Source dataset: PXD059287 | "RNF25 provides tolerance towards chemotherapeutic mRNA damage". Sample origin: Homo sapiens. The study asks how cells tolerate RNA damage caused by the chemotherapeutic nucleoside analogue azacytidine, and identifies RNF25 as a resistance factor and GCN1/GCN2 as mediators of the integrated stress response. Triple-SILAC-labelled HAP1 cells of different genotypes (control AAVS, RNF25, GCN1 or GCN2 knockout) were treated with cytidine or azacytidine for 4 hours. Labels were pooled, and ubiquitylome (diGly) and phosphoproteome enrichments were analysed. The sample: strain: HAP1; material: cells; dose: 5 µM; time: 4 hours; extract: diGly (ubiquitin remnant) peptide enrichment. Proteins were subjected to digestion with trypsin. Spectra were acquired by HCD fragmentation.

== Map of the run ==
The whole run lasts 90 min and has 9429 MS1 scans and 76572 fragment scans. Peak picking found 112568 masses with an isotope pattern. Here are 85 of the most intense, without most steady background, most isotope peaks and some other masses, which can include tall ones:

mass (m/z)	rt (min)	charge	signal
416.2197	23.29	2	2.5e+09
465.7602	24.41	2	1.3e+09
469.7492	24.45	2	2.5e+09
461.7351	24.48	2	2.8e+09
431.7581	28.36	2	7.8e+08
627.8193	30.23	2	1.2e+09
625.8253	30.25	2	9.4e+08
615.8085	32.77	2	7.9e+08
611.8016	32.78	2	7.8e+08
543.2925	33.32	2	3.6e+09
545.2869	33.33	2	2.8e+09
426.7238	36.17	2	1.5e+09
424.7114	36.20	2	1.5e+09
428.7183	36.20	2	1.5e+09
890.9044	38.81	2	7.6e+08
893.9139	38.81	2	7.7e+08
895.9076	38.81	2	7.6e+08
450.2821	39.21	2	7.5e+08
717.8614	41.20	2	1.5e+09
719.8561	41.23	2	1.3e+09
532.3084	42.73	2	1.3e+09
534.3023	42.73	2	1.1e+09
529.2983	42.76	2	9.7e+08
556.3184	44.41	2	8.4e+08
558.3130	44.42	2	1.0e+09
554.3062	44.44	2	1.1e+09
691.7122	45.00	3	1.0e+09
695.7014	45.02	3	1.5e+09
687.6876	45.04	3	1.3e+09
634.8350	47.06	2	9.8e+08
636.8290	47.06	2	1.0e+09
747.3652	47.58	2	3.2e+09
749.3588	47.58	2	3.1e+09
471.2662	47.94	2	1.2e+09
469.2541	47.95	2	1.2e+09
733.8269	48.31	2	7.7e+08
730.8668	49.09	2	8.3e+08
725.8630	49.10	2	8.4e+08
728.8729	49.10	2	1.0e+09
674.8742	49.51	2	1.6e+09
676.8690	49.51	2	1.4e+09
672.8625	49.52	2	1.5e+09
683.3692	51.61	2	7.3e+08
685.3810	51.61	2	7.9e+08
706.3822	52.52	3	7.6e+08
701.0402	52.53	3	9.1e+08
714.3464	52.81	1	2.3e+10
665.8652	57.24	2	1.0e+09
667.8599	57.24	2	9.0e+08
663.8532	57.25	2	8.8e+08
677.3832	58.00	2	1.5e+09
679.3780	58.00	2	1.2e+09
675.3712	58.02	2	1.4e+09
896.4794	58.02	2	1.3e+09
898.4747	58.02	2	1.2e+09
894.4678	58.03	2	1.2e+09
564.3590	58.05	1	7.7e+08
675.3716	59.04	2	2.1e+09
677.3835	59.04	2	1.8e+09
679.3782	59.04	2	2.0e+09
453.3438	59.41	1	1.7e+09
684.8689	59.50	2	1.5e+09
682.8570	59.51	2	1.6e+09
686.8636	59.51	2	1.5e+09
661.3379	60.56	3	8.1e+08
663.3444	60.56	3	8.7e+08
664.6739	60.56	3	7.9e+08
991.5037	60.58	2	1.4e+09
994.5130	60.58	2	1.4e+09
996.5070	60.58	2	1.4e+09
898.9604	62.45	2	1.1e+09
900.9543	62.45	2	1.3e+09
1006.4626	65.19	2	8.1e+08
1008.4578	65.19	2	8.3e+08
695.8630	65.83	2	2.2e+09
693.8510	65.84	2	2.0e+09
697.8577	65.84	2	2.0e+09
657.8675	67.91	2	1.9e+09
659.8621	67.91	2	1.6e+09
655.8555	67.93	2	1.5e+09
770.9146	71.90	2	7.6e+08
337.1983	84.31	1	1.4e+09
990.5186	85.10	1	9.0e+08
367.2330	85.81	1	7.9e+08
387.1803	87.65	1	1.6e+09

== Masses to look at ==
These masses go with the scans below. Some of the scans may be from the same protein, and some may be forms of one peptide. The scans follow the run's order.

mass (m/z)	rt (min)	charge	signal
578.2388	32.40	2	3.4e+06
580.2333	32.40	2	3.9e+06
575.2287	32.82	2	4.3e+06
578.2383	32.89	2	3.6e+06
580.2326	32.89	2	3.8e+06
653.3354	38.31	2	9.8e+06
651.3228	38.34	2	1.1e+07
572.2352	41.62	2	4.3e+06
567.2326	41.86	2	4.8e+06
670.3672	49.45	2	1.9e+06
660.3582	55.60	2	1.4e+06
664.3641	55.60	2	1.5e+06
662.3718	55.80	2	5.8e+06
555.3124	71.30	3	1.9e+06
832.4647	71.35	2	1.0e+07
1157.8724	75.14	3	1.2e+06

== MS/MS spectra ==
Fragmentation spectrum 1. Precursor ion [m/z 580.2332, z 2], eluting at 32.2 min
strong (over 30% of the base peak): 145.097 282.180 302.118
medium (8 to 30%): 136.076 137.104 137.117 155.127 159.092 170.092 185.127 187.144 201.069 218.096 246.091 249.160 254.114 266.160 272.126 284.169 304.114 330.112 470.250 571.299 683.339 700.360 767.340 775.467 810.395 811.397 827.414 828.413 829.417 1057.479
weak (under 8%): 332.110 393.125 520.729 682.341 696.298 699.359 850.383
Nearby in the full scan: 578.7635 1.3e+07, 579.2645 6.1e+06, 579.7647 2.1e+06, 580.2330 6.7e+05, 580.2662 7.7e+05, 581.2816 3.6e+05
What each peak is: 185.127 = y1 +R[+10.0083], 282.180 = y2 +P, 696.298 = y5 +AC[+125.0477]D, 767.340 = y6 +A, 246.091 = b2 +NM, 393.125 = b3 +M[+15.9949], 218.096 = a2
Proposed peptides: {"NMM[+15.9949]AAC[+125.0477]DPR[+10.0083]": "80%"}
Source protein: Tubulin beta chain (TUBB, P07437) (or a close relative), if the peptide is right

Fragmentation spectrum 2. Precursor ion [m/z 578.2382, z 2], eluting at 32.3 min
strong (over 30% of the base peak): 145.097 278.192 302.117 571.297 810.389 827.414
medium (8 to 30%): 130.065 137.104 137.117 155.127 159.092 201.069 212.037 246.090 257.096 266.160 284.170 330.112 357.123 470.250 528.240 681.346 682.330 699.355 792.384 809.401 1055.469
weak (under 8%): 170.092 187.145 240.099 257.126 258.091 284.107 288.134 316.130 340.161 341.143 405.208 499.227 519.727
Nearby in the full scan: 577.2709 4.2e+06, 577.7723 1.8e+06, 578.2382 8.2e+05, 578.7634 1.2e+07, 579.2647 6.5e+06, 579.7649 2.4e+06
What each peak is: no ion series assigned
Proposed peptides: unassigned

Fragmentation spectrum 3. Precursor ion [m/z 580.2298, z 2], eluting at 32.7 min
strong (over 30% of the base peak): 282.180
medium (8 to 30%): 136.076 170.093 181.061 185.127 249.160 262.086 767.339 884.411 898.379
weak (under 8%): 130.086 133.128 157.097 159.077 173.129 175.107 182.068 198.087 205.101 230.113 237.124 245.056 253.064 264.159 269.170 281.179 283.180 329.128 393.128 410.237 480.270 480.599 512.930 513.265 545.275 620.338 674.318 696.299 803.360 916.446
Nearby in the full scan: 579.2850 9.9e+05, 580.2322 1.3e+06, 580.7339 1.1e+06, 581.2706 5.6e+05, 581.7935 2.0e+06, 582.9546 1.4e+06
What each peak is: 185.127 = y1 +R[+10.0083], 282.180 = y2 +P, 696.299 = y5 +AC[+125.0477]D, 767.339 = y6 +A, 898.379 = y7 +M, 262.086 = b2 +NM[+15.9949], 393.128 = b3 +M, 198.087 = b2-CH4SO, 245.056 = b2-NH3, 329.128 = b3-CH4SO
Proposed peptides: {"NM[+15.9949]MAAC[+125.0477]DPR[+10.0083]": "60%"}
Source protein: Tubulin beta chain (TUBB, P07437) (or a close relative), if the peptide is right

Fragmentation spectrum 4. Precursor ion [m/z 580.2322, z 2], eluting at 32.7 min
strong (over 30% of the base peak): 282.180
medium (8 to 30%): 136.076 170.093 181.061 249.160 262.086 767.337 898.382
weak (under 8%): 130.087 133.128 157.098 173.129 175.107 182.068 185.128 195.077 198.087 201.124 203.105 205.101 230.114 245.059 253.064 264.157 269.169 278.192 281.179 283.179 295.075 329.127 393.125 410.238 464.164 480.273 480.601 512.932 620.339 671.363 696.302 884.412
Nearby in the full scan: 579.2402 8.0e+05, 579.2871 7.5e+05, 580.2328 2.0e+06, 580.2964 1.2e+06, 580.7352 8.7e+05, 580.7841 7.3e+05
What each peak is: 185.128 = y1 +R[+10.0083], 282.180 = y2 +P, 696.302 = y5 +AC[+125.0477]D, 767.337 = y6 +A, 898.382 = y7 +M, 262.086 = b2 +NM[+15.9949], 393.125 = b3 +M, 464.164 = b4 +A, 198.087 = b2-CH4SO, 245.059 = b2-NH3, 329.127 = b3-CH4SO
Proposed peptides: {"NM[+15.9949]MAAC[+125.0477]DPR[+10.0083]": "75%"}
Source protein: Tubulin beta chain (TUBB, P07437) (or a close relative), if the peptide is right

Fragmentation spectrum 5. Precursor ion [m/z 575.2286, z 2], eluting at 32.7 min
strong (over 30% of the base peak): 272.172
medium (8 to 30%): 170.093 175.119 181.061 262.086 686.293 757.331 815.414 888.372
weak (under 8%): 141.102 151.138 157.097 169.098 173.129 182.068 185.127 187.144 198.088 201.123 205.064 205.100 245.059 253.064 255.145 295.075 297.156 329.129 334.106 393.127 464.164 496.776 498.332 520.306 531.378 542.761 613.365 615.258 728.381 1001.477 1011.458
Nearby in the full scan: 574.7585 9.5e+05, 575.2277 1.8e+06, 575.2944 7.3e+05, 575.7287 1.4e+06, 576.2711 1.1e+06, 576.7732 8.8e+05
What each peak is: 175.119 = y1 +R, 272.172 = y2 +P, 615.258 = y4 +C[+125.0477]D, 686.293 = y5 +A, 757.331 = y6 +A, 888.372 = y7 +M, 262.086 = b2 +NM[+15.9949], 393.127 = b3 +M, 464.164 = b4 +A, 255.145 = y2-NH3, 198.088 = b2-CH4SO, 245.059 = b2-NH3, 329.129 = b3-CH4SO
Proposed peptides: {"NM[+15.9949]MAAC[+125.0477]DPR": "90%"}
Source protein: Tubulin beta chain (TUBB, P07437) (or a close relative)

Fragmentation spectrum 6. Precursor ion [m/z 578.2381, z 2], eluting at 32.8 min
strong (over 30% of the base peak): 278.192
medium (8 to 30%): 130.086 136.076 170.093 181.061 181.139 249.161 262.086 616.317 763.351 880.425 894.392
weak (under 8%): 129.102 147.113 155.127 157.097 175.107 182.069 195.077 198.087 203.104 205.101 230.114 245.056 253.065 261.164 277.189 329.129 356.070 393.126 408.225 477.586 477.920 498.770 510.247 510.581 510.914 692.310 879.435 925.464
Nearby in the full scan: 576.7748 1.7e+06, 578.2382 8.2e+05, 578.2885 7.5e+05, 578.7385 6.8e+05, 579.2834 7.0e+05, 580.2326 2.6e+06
Against scan 5, this peptide measures about 6.02 Da heavier. The peaks in common include that scan's b2 and b3. Shifted by that mass: scan 5's y1 to 181.139, y2 to 278.192, y5 to 692.310, y6 to 763.351, y7 to 894.392.
What each peak is: 181.139 = y1 +R[+6.0201], 278.192 = y2 +P, 692.310 = y5 +AC[+125.0477]D, 763.351 = y6 +A, 894.392 = y7 +M, 262.086 = b2 +NM[+15.9949], 393.126 = b3 +M, 261.164 = y2-NH3, 198.087 = b2-CH4SO, 329.129 = b3-CH4SO
Proposed peptides: {"NM[+15.9949]MAAC[+125.0477]DPR[+6.0201]": "80%"}
Source protein: Tubulin beta chain (TUBB, P07437) (or a close relative), if the peptide is right

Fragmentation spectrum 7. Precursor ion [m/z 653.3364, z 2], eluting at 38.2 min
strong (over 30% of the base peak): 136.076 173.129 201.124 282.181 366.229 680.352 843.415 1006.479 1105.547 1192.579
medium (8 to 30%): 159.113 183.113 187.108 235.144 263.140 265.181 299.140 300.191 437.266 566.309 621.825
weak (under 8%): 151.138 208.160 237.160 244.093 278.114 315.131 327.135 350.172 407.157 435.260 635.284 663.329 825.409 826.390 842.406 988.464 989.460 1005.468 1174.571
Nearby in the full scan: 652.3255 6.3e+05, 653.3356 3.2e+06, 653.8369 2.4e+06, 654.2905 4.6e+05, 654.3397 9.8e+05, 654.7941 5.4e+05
What each peak is: 151.138 = y1 +K(+4.03), 208.160 = y2 +G, 265.181 = y3 +G, 366.229 = y4 +T, 437.266 = y5 +A, 566.309 = y6 +E, 680.352 = y7 +N, 843.415 = y8 +Y, 1006.479 = y9 +Y, 1105.547 = y10 +V, 1192.579 = y11 +S, 201.124 = b2 +IS, 300.191 = b3 +V, 663.329 = y7-NH3, 825.409 = y8-H2O, 826.390 = y8-NH3, 988.464 = y9-H2O, 989.460 = y9-NH3, 1174.571 = y11-H2O, 183.113 = b2-H2O, 282.181 = b3-H2O, 173.129 = a2, 159.113 = int SV-CO, 187.108 = int SV, 235.144 = int VY-CO, 244.093 = int NE, 263.140 = int VY, 278.114 = int YN, 299.140 = int YY-CO, 315.131 = int NEA, 327.135 = int YY, 350.172 = int SVY, 407.157 = int YNE, 136.076 = imm(Y)
Proposed peptides: {"ISVYYNEATGGK(+4.03)": "99%"}
Source protein: Tubulin beta chain (TUBB, P07437)

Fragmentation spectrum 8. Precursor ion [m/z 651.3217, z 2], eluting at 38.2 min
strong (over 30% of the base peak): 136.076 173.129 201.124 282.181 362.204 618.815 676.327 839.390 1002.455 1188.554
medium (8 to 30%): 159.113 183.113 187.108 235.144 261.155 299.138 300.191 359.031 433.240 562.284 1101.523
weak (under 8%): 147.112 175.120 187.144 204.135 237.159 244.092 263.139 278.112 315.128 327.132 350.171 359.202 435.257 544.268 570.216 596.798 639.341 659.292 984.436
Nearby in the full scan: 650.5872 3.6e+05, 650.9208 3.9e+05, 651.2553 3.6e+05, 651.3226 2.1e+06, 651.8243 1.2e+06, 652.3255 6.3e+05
Relative to scan 7, the neutral mass is about 4.03 Da lighter. Recurring here: scan 7's b2 and b3. Moved by the same mass: that scan's y1 to 147.112, y2 to 204.135, y3 to 261.155, y4 to 362.204, y5 to 433.240.
What each peak is: 147.112 = y1 +K, 204.135 = y2 +G, 261.155 = y3 +G, 362.204 = y4 +T, 433.240 = y5 +A, 562.284 = y6 +E, 676.327 = y7 +N, 839.390 = y8 +Y, 1002.455 = y9 +Y, 1101.523 = y10 +V, 1188.554 = y11 +S, 201.124 = b2 +IS, 300.191 = b3 +V, 187.108 = y2-NH3, 544.268 = y6-H2O, 984.436 = y9-H2O, 183.113 = b2-H2O, 282.181 = b3-H2O, 173.129 = a2, 235.144 = int VY-CO, 244.092 = int NE, 263.139 = int VY, 278.112 = int YN, 299.138 = int YY-CO, 315.128 = int NEA, 327.132 = int YY, 350.171 = int SVY, 136.076 = imm(Y)
Proposed peptides: {"ISVYYNEATGGK": "99%"}
Source protein: Tubulin beta chain (TUBB, P07437)

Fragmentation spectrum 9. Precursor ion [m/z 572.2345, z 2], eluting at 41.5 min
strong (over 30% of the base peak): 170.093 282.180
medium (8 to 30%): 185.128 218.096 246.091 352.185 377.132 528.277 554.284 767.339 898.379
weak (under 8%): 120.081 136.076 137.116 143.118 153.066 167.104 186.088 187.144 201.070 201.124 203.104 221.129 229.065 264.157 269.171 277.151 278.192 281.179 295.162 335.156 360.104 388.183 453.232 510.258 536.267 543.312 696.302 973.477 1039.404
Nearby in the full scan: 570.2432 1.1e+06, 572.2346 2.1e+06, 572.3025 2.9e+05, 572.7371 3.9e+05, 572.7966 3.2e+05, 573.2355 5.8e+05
What each peak is: 185.128 = y1 +R[+10.0083], 282.180 = y2 +P, 696.302 = y5 +AC[+125.0477]D, 767.339 = y6 +A, 898.379 = y7 +M, 246.091 = b2 +NM, 377.132 = b3 +M, 229.065 = b2-NH3, 360.104 = b3-NH3, 218.096 = a2
Proposed peptides: {"NMMAAC[+125.0477]DPR[+10.0083]": "80%"}
Source protein: Tubulin beta chain (TUBB, P07437) (or a close relative), if the peptide is right

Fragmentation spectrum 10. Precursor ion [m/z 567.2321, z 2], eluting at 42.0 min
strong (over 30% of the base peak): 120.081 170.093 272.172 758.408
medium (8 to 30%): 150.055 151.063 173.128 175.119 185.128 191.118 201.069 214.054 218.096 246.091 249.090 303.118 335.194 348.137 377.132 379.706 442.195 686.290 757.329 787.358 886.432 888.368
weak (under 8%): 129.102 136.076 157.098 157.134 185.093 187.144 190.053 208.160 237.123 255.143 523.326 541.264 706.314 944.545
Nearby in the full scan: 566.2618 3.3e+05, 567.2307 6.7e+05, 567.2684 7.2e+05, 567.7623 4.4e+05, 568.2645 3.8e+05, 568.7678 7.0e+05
Compared with scan 5, this peptide measures about 15.99 Da lighter. Recurring here: that scan's y1, y2, y5, y6 and y7. Shifted by that mass: that scan's b2 to 246.091, b3 to 377.132.
What each peak is: 175.119 = y1 +R, 272.172 = y2 +P, 686.290 = y5 +AC[+125.0477]D, 757.329 = y6 +A, 888.368 = y7 +M, 246.091 = b2 +NM, 377.132 = b3 +M, 255.143 = y2-NH3, 218.096 = a2
Proposed peptides: {"NMMAAC[+125.0477]DPR": "90%"}
Source protein: Tubulin beta chain (TUBB, P07437) (or a close relative)

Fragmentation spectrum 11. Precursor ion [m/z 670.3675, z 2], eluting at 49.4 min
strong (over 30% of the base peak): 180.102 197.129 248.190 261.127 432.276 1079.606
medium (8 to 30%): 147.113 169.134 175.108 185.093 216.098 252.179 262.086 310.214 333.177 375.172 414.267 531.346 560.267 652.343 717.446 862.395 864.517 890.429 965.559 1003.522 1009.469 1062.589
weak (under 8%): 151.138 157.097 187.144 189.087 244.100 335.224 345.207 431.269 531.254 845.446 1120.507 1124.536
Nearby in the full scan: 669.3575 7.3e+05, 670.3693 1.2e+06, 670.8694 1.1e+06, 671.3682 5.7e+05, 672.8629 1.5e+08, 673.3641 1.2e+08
What each peak is: 151.138 = y1 +K(+4.03), 248.190 = y2 +P, 335.224 = y3 +S, 432.276 = y4 +P, 531.346 = y5 +V, 717.446 = y7 +SV, 864.517 = y8 +F, 965.559 = y9 +T, 1079.606 = y10 +N, 261.127 = b2 +IM(+15.99), 375.172 = b3 +N, 414.267 = y4-H2O, 1062.589 = y10-NH3, 197.129 = b2-CH4SO, 157.097 = int PS-CO, 185.093 = int PS, 216.098 = int NT, 262.086 = int M(+15.99)N
Proposed peptides: {"IM(+15.99)NTFSVVPSPK(+4.03)": "99%"}
Source protein: Tubulin beta chain (TUBB, P07437) (or a close relative)

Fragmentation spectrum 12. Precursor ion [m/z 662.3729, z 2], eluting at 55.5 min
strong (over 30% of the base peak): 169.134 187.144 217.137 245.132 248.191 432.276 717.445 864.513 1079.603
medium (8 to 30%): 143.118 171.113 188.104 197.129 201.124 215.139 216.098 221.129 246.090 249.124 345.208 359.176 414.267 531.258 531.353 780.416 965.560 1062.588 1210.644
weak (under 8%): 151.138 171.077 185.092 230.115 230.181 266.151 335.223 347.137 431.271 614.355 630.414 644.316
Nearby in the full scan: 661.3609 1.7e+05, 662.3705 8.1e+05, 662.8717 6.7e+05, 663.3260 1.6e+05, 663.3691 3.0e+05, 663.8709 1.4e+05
Against scan 11, this peptide measures about 15.99 Da lighter. The peaks in common include that scan's y1, y2, y3, y4, y7, y8, y9 and y10. Shifted by that mass: scan 11's b2 to 245.132, b3 to 359.176.
What each peak is: 151.138 = y1 +K(+4.03), 248.191 = y2 +P, 335.223 = y3 +S, 432.276 = y4 +P, 630.414 = y6 +VV, 717.445 = y7 +S, 864.513 = y8 +F, 965.560 = y9 +T, 1079.603 = y10 +N, 1210.644 = y11 +M, 245.132 = b2 +IM, 359.176 = b3 +N, 230.181 = y2-H2O, 414.267 = y4-H2O, 1062.588 = y10-NH3, 217.137 = a2, 169.134 = int VP-CO, 185.092 = int PS, 188.104 = int NT-CO, 197.129 = int VP, 216.098 = int NT, 221.129 = int TF-CO, 246.090 = int MN, 249.124 = int TF, 347.137 = int MNT
Proposed peptides: {"IMNTFSVVPSPK(+4.03)": "99%"}
Source protein: Tubulin beta chain (TUBB, P07437) (or a close relative)

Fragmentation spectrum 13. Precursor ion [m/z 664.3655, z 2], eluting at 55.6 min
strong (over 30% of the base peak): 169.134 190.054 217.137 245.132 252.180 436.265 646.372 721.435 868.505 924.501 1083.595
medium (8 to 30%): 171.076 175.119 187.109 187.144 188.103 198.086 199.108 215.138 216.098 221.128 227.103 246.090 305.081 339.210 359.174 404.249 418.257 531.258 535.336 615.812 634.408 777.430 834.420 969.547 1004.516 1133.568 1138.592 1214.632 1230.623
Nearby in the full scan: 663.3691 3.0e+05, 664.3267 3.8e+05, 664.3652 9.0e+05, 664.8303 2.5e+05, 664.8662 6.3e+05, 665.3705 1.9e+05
Against scan 12, the neutral mass is about 3.99 Da heavier. The peaks in common include that scan's b2 and b3. Shifted by that mass: scan 12's y2 to 252.180, y3 to 339.210, y4 to 436.265, y6 to 634.408, y7 to 721.435.
What each peak is: 252.180 = y2 +PK(+8.01), 339.210 = y3 +S, 436.265 = y4 +P, 535.336 = y5 +V, 634.408 = y6 +V, 721.435 = y7 +S, 868.505 = y8 +F, 969.547 = y9 +T, 1083.595 = y10 +N, 1214.632 = y11 +M, 245.132 = b2 +IM, 359.174 = b3 +N, 418.257 = y4-H2O, 217.137 = a2, 187.109 = int SV, 188.103 = int NT-CO, 198.086 = int NT-H2O, 216.098 = int NT, 246.090 = int MN
Proposed peptides: {"IMNTFSVVPSPK(+8.01)": "99%"}
Source protein: Tubulin beta chain (TUBB, P07437) (or a close relative)

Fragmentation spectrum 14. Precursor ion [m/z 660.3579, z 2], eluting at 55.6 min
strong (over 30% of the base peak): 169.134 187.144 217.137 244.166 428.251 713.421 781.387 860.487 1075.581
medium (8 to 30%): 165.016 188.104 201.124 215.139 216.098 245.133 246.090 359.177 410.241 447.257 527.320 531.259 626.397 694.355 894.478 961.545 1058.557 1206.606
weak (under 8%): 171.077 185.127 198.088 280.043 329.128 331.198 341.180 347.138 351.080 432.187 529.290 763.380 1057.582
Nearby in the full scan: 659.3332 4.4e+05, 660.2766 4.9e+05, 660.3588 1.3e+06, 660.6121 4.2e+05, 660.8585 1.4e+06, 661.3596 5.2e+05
Compared with scan 12, this peptide measures about 4.03 Da lighter. The peaks in common include that scan's b2 and b3. Shifted by that mass: that scan's y2 to 244.166, y3 to 331.198, y4 to 428.251, y7 to 713.421, y8 to 860.487.
What each peak is: 244.166 = y2 +PK, 331.198 = y3 +S, 428.251 = y4 +P, 527.320 = y5 +V, 713.421 = y7 +SV, 860.487 = y8 +F, 961.545 = y9 +T, 1075.581 = y10 +N, 245.133 = b2 +IM, 359.177 = b3 +N, 410.241 = y4-H2O, 1058.557 = y10-NH3, 529.290 = y10-H2O++, 217.137 = a2, 188.104 = int NT-CO, 198.088 = int NT-H2O, 216.098 = int NT, 246.090 = int MN, 329.128 = int MNT-H2O, 347.138 = int MNT
Proposed peptides: {"IMNTFSVVPSPK": "99%"}
Source protein: Tubulin beta chain (TUBB, P07437) (or a close relative)

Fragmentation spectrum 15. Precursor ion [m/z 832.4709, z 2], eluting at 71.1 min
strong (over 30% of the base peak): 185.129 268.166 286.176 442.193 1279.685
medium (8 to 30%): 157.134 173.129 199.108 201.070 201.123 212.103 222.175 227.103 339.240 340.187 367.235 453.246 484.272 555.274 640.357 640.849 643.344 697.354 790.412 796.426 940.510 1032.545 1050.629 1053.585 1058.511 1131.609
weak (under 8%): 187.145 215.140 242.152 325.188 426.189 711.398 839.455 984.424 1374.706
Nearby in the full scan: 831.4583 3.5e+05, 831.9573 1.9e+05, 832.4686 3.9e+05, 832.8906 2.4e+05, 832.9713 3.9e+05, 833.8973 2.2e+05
What each peak is: 222.175 = y2 +AK(+4.03), 484.272 = y4 +FD, 711.398 = y6 +QV, 839.455 = y7 +Q, 940.510 = y8 +T, 1053.585 = y9 +L, 1279.685 = y11 +PE, 185.129 = b2 +AL, 286.176 = b3 +T, 268.166 = b3-H2O, 367.235 = b4-H2O, 157.134 = a2, 173.129 = int TV-CO, 187.145 = int LT-CO, 199.108 = int PE-CO, 201.123 = int TV, 215.140 = int LT, 227.103 = int PE, 340.187 = int PEL, 697.354 = int PELTQQ
Proposed peptides: {"ALTVPELTQQVFDAK(+4.03)": "90%"}
Source protein: Tubulin beta chain (TUBB, P07437)

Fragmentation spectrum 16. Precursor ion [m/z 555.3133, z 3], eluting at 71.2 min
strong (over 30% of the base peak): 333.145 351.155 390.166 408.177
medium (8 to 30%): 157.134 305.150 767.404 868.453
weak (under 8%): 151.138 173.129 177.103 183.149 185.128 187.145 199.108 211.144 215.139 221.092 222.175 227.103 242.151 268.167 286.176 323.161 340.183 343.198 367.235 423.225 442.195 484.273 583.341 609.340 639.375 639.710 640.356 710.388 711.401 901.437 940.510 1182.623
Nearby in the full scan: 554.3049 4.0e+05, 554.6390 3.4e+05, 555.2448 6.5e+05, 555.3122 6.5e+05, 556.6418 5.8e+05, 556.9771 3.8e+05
Same neutral mass as scan 15, in a different charge state and at about the same time. The peaks in common include that scan's b2, b3, y2, y4, y6 and y8.
What each peak is: 151.138 = y1 +K(+4.03), 222.175 = y2 +A, 484.273 = y4 +FD, 583.341 = y5 +V, 711.401 = y6 +Q, 940.510 = y8 +TQ, 1182.623 = y10 +EL, 640.356 = y11++ +P, 185.128 = b2 +AL, 286.176 = b3 +T, 268.167 = b3-H2O, 367.235 = b4-H2O, 157.134 = a2
Proposed peptides: {"ALTVPELTQQVFDAK(+4.03)": "99%"}
Source protein: Tubulin beta chain (TUBB, P07437)

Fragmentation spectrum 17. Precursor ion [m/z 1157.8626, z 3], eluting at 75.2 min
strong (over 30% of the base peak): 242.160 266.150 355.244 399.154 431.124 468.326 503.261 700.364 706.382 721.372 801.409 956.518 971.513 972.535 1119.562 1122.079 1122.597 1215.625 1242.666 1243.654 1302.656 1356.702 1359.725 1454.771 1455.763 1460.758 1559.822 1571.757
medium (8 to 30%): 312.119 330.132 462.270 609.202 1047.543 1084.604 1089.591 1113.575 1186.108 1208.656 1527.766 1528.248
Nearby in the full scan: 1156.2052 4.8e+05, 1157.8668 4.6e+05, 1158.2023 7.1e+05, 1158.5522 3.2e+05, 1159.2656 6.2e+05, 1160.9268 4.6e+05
What each peak is: 242.160 = y2 +SK[+8.0142], 355.244 = y3 +I, 468.326 = y4 +L, 1302.656 = y14, 1359.725 = y15 +G, 1559.822 = y17 +SL, 1122.079 = y23++, 1186.108 = y24++ +Q, 1242.666 = y25++ +L, 1356.702 = y26++ +C[+125.0477], 1528.248 = y28++ +C[+125.0477]D, 1571.757 = y29++ +S, 330.132 = b3 +EAE, 1454.771 = y16-H2O, 1455.763 = y16-NH3, 1113.575 = y23-NH3++, 312.119 = b3-H2O, 399.154 = b4-H2O, 431.124 = int SC[+125.0477]D
Proposed peptides: {"EAESC[+125.0477]DC[+125.0477]LQGFQLTHSLGGGTGSGM[+15.9949]GTLLISK[+8.0142]": "70%", "EAESC[+125.0477]DC[+125.0477]LQGFQLTHSLGGGTGSGM[+15.9949]GTLLLSK[+8.0142]": "15%"}
The sequence fits with Ile and with Leu.
Source protein: Tubulin beta chain (TUBB, P07437) (or a close relative)

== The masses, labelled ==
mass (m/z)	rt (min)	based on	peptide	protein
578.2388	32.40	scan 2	no label	-
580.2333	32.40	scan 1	NMM[+15.9949]AAC[+125.0477]DPR[+10.0083] (uncertain)	TUBB (or a close relative), if the peptide is right
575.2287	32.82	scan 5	NM[+15.9949]MAAC[+125.0477]DPR	TUBB (or a close relative)
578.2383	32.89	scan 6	NM[+15.9949]MAAC[+125.0477]DPR[+6.0201] (uncertain)	TUBB (or a close relative), if the peptide is right
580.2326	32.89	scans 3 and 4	NM[+15.9949]MAAC[+125.0477]DPR[+10.0083] (uncertain)	TUBB (or a close relative), if the peptide is right
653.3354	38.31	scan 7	ISVYYNEATGGK(+4.03)	TUBB
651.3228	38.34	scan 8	ISVYYNEATGGK	TUBB
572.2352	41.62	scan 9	NMMAAC[+125.0477]DPR[+10.0083] (uncertain)	TUBB (or a close relative), if the peptide is right
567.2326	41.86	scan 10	NMMAAC[+125.0477]DPR	TUBB (or a close relative)
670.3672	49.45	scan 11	IM(+15.99)NTFSVVPSPK(+4.03)	TUBB (or a close relative)
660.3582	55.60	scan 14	IMNTFSVVPSPK	TUBB (or a close relative)
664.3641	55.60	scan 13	IMNTFSVVPSPK(+8.01)	TUBB (or a close relative)
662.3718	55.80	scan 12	IMNTFSVVPSPK(+4.03)	TUBB (or a close relative)
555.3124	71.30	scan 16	ALTVPELTQQVFDAK(+4.03)	TUBB
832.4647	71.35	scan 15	ALTVPELTQQVFDAK(+4.03)	TUBB
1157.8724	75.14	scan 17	EAESC[+125.0477]DC[+125.0477]LQGFQLTHSLGGGTGSGM[+15.9949]GTLLISK[+8.0142] (I or L uncertain)	TUBB (or a close relative)

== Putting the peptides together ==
- Scans 5, 7, 8, 10, 11, 12, 13, 14, 15, 16 and 17: 5 peptides of Tubulin beta chain (TUBB, P07437). These scans cover residues 47-58, 123-154, 163-174 and 283-306 of its 444 residues. 3 of the peptides could also come from a close relative. Scans 1, 3, 4, 6 and 9 may belong here too.